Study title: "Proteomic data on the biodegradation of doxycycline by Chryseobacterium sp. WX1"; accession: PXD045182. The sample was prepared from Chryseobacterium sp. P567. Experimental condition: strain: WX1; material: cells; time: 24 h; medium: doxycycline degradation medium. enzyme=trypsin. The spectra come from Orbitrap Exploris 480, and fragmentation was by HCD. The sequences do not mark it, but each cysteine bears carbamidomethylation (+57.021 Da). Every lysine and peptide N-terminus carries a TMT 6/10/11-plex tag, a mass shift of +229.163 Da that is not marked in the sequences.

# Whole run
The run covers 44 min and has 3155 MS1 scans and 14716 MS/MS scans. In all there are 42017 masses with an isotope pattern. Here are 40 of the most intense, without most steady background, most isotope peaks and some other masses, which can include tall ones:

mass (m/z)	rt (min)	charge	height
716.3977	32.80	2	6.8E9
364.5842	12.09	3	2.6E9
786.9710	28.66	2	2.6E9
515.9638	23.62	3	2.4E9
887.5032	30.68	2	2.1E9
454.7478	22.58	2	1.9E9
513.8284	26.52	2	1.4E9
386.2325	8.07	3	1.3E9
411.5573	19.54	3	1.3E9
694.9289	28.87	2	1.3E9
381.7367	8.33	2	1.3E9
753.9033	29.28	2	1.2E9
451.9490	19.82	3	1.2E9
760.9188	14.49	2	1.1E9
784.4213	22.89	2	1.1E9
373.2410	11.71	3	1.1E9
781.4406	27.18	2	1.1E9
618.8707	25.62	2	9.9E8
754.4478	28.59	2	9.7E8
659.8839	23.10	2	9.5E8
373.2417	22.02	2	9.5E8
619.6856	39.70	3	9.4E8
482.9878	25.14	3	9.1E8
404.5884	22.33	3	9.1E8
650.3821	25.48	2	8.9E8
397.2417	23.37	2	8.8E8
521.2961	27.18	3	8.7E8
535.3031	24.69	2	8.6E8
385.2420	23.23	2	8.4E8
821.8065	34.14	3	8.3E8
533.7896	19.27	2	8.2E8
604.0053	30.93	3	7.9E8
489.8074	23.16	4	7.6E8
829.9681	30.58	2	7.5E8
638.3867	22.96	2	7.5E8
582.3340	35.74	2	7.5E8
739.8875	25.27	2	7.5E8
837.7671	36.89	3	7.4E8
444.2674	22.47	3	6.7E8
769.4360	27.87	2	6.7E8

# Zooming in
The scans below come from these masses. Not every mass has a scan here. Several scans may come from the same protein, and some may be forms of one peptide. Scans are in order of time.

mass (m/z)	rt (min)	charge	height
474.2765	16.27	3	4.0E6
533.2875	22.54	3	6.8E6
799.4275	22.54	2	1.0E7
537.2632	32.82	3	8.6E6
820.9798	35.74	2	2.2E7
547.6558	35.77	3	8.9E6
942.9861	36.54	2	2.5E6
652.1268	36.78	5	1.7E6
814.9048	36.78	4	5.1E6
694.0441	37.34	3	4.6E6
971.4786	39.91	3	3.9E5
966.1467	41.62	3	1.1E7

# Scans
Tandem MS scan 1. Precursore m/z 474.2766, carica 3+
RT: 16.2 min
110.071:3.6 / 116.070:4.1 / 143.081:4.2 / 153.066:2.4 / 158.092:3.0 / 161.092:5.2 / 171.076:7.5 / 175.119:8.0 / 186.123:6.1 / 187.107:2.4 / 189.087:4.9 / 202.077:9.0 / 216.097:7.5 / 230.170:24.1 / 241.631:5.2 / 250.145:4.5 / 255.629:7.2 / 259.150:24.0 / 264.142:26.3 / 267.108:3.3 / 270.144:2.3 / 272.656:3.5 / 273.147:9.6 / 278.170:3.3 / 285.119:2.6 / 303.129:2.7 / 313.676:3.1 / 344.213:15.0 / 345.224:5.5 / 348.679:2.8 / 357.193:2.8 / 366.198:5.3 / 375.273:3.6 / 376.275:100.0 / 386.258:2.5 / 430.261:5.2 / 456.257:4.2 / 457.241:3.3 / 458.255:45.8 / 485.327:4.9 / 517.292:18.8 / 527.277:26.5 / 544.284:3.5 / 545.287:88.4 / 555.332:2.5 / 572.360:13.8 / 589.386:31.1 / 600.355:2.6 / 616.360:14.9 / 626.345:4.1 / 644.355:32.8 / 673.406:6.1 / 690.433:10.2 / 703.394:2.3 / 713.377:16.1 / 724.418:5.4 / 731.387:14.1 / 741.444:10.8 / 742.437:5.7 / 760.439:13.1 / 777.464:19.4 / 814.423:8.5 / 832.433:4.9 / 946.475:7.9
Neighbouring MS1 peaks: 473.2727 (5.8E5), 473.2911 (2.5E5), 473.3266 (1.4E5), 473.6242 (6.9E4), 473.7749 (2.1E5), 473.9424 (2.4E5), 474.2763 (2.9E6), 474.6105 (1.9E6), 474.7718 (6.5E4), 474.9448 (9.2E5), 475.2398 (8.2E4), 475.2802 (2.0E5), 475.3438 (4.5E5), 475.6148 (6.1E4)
Peptide call: NNSVSTNVK, probability 0.99
Source protein: Translocation/assembly module TamB (EU348_06300, A0A411DKE7, Chryseobacterium indologenes)
Marked peaks:
376.275	y1
589.386	y3
690.433	y4
777.464	y5
344.213	b1
458.255	b2
545.287	b3
644.355	b4
731.387	b5
832.433	b6
946.475	b7
572.360	y3-NH3
673.406	y4-NH3
760.439	y5-NH3
527.277	b3-H2O
626.345	b4-H2O
713.377	b5-H2O
814.423	b6-H2O
430.261	a2
517.292	a3
616.360	a4
703.394	a5
161.092	internal ST-CO
171.076	internal ST-H2O
187.107	internal SV
189.087	internal ST
216.097	internal TN
285.119	internal STN-H2O
303.129	internal STN
230.170	cleaved tag

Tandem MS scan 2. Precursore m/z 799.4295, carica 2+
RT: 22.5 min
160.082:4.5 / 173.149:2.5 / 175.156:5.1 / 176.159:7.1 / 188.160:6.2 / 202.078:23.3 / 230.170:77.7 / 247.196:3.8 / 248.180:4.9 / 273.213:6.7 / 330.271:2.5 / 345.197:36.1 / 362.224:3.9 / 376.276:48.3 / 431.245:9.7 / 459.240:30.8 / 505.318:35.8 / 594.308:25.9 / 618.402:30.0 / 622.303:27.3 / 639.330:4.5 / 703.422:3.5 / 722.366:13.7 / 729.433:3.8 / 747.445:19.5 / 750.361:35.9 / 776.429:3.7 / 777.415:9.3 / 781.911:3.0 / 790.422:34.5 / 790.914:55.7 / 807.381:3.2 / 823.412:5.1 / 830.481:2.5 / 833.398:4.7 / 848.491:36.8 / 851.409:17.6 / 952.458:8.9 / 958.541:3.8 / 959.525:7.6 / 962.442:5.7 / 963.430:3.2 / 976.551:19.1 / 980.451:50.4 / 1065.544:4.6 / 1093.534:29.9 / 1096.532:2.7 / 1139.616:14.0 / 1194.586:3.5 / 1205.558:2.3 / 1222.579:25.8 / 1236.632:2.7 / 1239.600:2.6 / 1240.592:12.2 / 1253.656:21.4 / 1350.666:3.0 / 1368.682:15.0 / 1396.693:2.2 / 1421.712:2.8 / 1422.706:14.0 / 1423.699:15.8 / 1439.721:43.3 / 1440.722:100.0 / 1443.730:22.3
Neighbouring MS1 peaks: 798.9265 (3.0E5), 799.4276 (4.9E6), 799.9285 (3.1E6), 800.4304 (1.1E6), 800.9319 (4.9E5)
Peptide call: DNYQTEIEK, probability 0.99
Source protein: Aspartokinase (EG352_09355, A0A1Z3W3C3, Chryseobacterium indologenes)
Marked peaks:
376.276	y1
505.318	y2
618.402	y3
747.445	y4
848.491	y5
976.551	y6
1139.616	y7
1253.656	y8
345.197	b1
459.240	b2
622.303	b3
750.361	b4
851.409	b5
980.451	b6
1093.534	b7
1222.579	b8
729.433	y4-H2O
830.481	y5-H2O
958.541	y6-H2O
959.525	y6-NH3
1236.632	y8-NH3
833.398	b5-H2O
962.442	b6-H2O
963.430	b6-NH3
1205.558	b8-NH3
431.245	a2
594.308	a3
722.366	a4
823.412	a5
952.458	a6
1065.544	a7
1194.586	a8
790.422	precursor-H2O++
790.914	precursor-NH3++
230.170	cleaved tag

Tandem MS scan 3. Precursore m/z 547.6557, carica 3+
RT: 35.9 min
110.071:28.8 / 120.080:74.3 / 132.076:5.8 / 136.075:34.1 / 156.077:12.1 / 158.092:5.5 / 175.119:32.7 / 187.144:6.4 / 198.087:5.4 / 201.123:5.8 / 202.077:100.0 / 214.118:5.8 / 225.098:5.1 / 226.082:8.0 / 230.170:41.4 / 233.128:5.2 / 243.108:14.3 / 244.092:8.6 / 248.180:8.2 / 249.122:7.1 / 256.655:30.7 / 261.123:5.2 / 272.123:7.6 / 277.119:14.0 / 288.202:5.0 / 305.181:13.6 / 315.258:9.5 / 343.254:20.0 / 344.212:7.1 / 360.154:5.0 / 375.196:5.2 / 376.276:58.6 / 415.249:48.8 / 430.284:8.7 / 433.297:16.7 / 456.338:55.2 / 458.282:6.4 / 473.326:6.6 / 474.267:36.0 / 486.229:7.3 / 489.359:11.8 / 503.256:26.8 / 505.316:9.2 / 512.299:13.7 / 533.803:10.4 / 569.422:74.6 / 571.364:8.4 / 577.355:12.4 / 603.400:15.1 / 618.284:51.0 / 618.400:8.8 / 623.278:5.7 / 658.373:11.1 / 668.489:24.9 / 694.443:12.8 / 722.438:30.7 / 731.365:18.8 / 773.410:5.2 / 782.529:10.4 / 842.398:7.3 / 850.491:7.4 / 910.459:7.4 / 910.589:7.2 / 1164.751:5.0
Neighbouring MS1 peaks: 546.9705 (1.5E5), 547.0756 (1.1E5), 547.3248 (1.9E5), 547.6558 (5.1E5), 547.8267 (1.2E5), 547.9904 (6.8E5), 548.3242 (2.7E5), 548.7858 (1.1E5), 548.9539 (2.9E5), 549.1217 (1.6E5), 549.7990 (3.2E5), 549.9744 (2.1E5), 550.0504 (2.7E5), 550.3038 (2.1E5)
Peptide call: ILIVNQIDQAER, probability 0.99
Source protein: Ferrous iron transport protein B (feoB, A0A411DSB6, Chryseobacterium indologenes)
Marked peaks:
175.119	y1
375.196	y3
503.256	y4
618.284	y5
731.365	y6
343.254	b1
456.338	b2
569.422	b3
668.489	b4
782.529	b5
910.589	b6
158.092	y1-NH3
486.229	y4-NH3
842.398	y7-NH3
315.258	a1
230.170	cleaved tag

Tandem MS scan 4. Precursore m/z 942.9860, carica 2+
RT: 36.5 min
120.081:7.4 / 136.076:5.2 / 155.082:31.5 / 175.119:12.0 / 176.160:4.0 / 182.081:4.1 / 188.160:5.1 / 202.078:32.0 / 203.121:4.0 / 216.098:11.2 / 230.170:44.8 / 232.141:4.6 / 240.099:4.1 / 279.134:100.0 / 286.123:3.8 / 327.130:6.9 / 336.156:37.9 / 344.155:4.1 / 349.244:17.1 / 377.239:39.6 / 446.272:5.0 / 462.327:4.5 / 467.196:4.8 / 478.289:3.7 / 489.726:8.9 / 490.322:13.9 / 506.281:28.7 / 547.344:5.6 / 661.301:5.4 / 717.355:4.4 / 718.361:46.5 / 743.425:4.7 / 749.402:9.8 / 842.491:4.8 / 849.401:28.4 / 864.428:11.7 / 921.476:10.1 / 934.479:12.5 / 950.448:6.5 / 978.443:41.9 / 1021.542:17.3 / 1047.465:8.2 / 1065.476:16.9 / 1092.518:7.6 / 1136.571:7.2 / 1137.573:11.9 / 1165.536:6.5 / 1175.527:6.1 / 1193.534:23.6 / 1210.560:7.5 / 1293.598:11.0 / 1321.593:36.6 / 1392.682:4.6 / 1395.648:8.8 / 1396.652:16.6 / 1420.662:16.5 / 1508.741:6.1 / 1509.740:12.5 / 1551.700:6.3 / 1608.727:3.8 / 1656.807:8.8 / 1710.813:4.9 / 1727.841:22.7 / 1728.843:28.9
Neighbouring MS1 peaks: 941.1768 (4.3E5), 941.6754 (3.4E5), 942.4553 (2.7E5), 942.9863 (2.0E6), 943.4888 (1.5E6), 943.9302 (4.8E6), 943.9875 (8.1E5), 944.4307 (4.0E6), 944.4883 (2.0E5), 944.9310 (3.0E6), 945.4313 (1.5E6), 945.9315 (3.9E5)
Peptide call: FIGSDDNNFTVTLGR, probability 0.99
Source protein: Aspartokinase (EG352_09355, A0A1Z3W3C3, Chryseobacterium indologenes)
Marked peaks:
175.119	y1
232.141	y2
446.272	y4
1021.542	y9
1136.571	y10
1395.648	y13
1508.741	y14
377.239	b1
490.322	b2
547.344	b3
749.402	b5
864.428	b6
1092.518	b8
1321.593	y12-NH3
661.301	y12-NH3++
349.244	a1
462.327	a2
934.479	precursor-NH3++
120.081	Imm-F
230.170	cleaved tag

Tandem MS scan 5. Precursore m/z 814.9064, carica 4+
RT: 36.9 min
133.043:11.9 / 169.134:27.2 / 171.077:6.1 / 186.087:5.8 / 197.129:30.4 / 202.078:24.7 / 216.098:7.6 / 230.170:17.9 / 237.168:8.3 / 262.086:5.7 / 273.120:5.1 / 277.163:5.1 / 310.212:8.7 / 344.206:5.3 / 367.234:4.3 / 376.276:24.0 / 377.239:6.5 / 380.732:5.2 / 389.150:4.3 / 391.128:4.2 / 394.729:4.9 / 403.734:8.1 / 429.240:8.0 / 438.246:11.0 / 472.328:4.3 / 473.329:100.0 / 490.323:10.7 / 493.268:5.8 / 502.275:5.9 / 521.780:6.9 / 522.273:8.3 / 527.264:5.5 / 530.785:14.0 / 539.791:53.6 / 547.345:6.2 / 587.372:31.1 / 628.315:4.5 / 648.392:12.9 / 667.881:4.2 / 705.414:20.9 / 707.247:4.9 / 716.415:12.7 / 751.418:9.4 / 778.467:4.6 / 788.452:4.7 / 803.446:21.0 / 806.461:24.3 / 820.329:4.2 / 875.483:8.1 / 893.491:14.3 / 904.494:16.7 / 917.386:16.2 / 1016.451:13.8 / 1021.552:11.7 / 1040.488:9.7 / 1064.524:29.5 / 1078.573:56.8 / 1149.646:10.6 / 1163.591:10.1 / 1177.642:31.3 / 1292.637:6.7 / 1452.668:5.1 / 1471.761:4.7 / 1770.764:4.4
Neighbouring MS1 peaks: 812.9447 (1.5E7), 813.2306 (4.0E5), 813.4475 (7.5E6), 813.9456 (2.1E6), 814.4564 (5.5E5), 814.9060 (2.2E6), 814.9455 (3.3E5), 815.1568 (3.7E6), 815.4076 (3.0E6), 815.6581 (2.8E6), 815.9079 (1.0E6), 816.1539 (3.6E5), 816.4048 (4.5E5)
Peptide call: FLGTGTSQGVPVIGCTCEVCTSQ[+0.9840]NPK, probability 0.90 or FLGTGTSQGVPVIGCTCEVCTSQN[+0.9840]PK, probability 0.05
Source protein: MBL fold metallo-hydrolase (EG352_21405, A0AAD0Z0Q2, Chryseobacterium indologenes)
Marked peaks (best match):
376.276	y1
473.329	y2
237.168	y2++
587.372	y3
716.415	y4
803.446	y5
904.494	y6
1064.524	y7
1163.591	y8
1292.637	y9
1452.668	y10
1770.764	y13
1040.488	y16++
377.239	b1
490.323	b2
547.345	b3
648.392	b4
705.414	b5
806.461	b6
893.491	b7
1021.552	b8
1078.573	b9
1177.642	b10
788.452	b6-H2O
875.483	b7-H2O
778.467	a6
1149.646	a10
169.134	internal VP-CO
186.087	internal QG
197.129	internal VP
216.098	internal SQ
262.086	internal CT
273.120	internal SQG
310.212	internal PVI
367.234	internal PVIG
389.150	internal CEV
391.128	internal TCE
527.264	internal PVIGC
628.315	internal PVIGCT
133.043	Imm-C(cam)
230.170	cleaved tag

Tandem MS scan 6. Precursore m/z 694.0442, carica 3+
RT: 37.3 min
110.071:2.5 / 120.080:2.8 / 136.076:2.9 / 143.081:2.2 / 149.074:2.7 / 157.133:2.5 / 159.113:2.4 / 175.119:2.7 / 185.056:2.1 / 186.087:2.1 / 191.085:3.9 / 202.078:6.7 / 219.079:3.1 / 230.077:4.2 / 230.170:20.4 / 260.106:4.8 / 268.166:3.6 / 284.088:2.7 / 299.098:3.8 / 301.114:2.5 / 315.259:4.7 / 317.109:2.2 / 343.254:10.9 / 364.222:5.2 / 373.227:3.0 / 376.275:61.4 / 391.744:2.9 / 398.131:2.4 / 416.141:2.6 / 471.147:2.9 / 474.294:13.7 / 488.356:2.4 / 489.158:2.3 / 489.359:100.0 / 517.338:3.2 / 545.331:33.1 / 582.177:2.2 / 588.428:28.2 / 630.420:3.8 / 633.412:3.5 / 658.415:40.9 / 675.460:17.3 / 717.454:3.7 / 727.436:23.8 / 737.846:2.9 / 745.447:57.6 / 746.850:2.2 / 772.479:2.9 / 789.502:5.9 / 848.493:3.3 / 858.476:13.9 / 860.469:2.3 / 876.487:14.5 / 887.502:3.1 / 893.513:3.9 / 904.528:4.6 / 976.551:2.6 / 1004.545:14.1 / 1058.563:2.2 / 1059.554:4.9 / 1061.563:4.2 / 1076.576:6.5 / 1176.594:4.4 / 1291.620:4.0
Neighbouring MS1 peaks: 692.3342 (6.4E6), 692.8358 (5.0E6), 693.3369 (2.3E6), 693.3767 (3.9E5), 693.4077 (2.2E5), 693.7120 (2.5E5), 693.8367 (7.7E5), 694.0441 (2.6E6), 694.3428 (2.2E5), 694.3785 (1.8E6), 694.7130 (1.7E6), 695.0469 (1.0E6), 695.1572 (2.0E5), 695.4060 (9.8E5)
Peptide call: IMALSMQGDDNSVIK, probability 0.99
Source protein: DNA-binding response regulator (EG352_17910, A0A5R9PLQ9, Chryseobacterium indologenes)
Marked peaks:
376.275	y1
489.359	y2
588.428	y3
675.460	y4
789.502	y5
904.528	y6
1076.576	y8
343.254	b1
474.294	b2
545.331	b3
658.415	b4
745.447	b5
876.487	b6
1004.545	b7
1061.563	b8
1176.594	b9
1291.620	b10
772.479	y5-NH3
887.502	y6-NH3
1058.563	y8-H2O
1059.554	y8-NH3
727.436	b5-H2O
858.476	b6-H2O
315.259	a1
517.338	a3
630.420	a4
717.454	a5
848.493	a6
976.551	a7
186.087	internal QG
191.085	internal SM-CO
219.079	internal SM
230.077	internal DN
260.106	internal MQ
299.098	internal DNS-H2O
301.114	internal QGD
317.109	internal DNS
416.141	internal QGDD
230.170	cleaved tag

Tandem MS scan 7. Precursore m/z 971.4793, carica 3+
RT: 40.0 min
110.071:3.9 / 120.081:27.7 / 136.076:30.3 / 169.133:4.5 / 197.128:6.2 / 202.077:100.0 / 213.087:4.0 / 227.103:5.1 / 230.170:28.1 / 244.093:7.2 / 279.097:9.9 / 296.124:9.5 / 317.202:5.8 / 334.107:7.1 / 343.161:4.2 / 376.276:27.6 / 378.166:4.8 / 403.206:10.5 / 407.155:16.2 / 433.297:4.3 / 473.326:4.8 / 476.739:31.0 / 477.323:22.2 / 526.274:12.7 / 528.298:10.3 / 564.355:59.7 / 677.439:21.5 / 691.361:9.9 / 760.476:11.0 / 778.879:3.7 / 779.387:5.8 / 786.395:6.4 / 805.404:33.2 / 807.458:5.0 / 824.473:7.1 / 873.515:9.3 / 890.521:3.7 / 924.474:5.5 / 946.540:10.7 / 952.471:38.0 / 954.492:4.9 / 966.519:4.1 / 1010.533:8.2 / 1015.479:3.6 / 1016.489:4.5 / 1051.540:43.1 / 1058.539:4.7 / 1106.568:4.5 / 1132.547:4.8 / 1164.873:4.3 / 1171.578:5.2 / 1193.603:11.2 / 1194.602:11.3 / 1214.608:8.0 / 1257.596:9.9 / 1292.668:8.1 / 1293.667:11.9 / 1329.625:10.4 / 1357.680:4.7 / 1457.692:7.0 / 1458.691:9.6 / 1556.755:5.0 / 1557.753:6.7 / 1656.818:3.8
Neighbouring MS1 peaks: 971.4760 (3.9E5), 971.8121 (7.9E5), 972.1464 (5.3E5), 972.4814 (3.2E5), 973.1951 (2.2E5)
Peptide call: SPNYNFVYDQVVSCGEM[+15.9949]ISTK, probability 0.99
Source protein: Aspartokinase (EG352_09355, A0A1Z3W3C3, Chryseobacterium indologenes)
Marked peaks:
376.276	y1
477.323	y2
564.355	y3
677.439	y4
824.473	y5
1010.533	y7
1257.596	y9
317.202	b1
528.298	b3
691.361	b4
805.404	b5
952.471	b6
1051.540	b7
1214.608	b8
1329.625	b9
1457.692	b10
1556.755	b11
760.476	y5-CH4SO
946.540	y7-CH4SO
1106.568	y8-CH4SO
1193.603	y9-CH4SO
1292.668	y10-CH4SO
924.474	a6
244.093	internal DQ
279.097	internal YD
334.107	internal GEM[+15.9949]
343.161	internal DQV
378.166	internal VYD
407.155	internal YDQ
120.081	Imm-F
136.076	Imm-Y
230.170	cleaved tag
1194.602	y9-CH4SO isotope
1293.667	y10-CH4SO isotope
1458.691	b10 isotope
1557.753	b11 isotope

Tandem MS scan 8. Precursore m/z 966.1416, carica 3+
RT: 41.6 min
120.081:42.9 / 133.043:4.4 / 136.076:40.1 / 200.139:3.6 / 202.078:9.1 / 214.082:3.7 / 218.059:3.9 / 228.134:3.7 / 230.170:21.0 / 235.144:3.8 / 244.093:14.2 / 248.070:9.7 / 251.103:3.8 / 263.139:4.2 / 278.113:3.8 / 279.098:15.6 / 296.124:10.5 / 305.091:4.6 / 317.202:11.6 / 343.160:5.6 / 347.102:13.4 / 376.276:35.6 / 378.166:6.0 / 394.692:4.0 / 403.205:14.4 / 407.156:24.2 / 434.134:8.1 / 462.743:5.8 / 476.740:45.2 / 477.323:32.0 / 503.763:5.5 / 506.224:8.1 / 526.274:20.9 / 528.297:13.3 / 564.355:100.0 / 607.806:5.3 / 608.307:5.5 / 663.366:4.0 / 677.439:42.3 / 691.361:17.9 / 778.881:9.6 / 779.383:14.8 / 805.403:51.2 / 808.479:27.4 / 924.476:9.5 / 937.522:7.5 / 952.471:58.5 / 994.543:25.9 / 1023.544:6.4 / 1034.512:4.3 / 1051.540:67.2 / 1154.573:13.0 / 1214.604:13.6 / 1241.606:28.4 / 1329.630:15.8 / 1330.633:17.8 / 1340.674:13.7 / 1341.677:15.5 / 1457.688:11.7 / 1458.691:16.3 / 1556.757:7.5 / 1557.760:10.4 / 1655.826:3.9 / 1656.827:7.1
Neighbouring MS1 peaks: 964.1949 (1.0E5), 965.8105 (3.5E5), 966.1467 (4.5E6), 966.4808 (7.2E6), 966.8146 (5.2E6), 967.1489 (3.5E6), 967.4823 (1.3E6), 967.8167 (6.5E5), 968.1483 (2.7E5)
Relative to scan 7, the neutral mass is about 16.01 Da lighter. The peaks in common include that scan's b8, b9, b10, b11, y1, y2, y3 and y4. Moved by the same mass: that scan's y9 to 1241.606.
Peptide call: SPNYNFVYDQVVSCGEMISTK, probability 0.90
Source protein: Aspartokinase (EG352_09355, A0A1Z3W3C3, Chryseobacterium indologenes)
Marked peaks:
376.276	y1
477.323	y2
564.355	y3
677.439	y4
808.479	y5
937.522	y6
994.543	y7
1154.573	y8
1241.606	y9
1340.674	y10
317.202	b1
528.297	b3
691.361	b4
805.403	b5
952.471	b6
1051.540	b7
1214.604	b8
1329.630	b9
1457.688	b10
1556.757	b11
1655.826	b12
1034.512	b7-NH3
663.366	a4
924.476	a6
1023.544	a7
200.139	internal QV-CO
218.059	internal CG
228.134	internal QV
235.144	internal VY-CO
244.093	internal DQ
248.070	internal SC
251.103	internal YD-CO
263.139	internal VY
278.113	internal NY
279.098	internal YD
305.091	internal SCG
343.160	internal DQV
347.102	internal CGE
378.166	internal VYD
407.156	internal YDQ
434.134	internal SCGE
506.224	internal VYDQ
120.081	Imm-F
133.043	Imm-C(cam)
136.076	Imm-Y
230.170	cleaved tag
1330.633	b9 isotope
1341.677	y10 isotope
1458.691	b10 isotope
1557.760	b11 isotope
1656.827	b12 isotope

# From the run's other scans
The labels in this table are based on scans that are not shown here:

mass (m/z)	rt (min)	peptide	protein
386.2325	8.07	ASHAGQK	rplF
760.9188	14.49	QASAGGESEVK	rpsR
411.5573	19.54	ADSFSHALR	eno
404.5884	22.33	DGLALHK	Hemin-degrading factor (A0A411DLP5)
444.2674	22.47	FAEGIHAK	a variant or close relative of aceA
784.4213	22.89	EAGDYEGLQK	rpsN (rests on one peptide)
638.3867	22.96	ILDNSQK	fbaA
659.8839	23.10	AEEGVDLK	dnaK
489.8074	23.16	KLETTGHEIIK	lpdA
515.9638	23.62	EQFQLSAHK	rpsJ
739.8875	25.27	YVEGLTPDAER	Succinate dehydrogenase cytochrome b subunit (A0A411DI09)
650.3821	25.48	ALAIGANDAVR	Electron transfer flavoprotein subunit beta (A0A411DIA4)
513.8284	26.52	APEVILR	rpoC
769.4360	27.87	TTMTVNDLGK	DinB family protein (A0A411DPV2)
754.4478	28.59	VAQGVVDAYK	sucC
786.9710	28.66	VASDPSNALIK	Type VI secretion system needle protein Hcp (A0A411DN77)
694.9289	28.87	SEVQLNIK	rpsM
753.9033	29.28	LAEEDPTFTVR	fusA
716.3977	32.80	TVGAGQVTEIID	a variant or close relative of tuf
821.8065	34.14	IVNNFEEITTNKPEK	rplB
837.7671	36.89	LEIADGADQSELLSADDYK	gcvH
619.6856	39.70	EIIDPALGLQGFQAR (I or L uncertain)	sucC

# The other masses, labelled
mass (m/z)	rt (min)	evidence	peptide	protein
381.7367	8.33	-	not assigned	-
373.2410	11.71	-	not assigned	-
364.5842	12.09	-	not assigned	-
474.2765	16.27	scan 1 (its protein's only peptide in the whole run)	NNSVSTNVK	Translocation/assembly module TamB (A0A411DKE7) (rests on one peptide)
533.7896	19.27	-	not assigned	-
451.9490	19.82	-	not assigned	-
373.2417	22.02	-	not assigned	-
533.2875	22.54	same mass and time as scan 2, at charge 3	DNYQTEIEK	Aspartokinase (A0A1Z3W3C3)
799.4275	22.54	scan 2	DNYQTEIEK	Aspartokinase (A0A1Z3W3C3)
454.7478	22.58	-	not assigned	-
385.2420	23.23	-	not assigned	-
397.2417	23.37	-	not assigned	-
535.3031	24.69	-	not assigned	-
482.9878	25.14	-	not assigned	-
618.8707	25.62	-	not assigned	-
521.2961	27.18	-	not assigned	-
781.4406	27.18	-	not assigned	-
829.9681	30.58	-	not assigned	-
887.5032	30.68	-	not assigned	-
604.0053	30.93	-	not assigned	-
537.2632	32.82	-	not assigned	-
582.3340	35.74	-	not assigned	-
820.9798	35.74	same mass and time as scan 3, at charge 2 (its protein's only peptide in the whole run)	ILIVNQIDQAER	feoB (rests on one peptide)
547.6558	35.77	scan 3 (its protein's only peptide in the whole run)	ILIVNQIDQAER	feoB (rests on one peptide)
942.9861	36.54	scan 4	FIGSDDNNFTVTLGR	Aspartokinase (A0A1Z3W3C3)
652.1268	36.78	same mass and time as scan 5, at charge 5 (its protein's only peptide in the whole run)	FLGTGTSQGVPVIGCTCEVCTSQ[+0.9840]NPK (site uncertain)	MBL fold metallo-hydrolase (A0AAD0Z0Q2) (rests on one peptide)
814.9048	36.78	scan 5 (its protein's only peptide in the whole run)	FLGTGTSQGVPVIGCTCEVCTSQ[+0.9840]NPK (site uncertain)	MBL fold metallo-hydrolase (A0AAD0Z0Q2) (rests on one peptide)
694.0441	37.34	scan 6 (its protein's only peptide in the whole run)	IMALSMQGDDNSVIK	DNA-binding response regulator (A0A5R9PLQ9) (rests on one peptide)
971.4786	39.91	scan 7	SPNYNFVYDQVVSCGEM[+15.9949]ISTK	Aspartokinase (A0A1Z3W3C3)
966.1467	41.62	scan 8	SPNYNFVYDQVVSCGEMISTK	Aspartokinase (A0A1Z3W3C3)

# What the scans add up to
- Scans 2, 4, 7 and 8: 3 peptides of Aspartokinase (EG352_09355, A0A1Z3W3C3, Chryseobacterium indologenes). These scans cover residues 57-65, 104-124 and 180-194 of its 412 residues.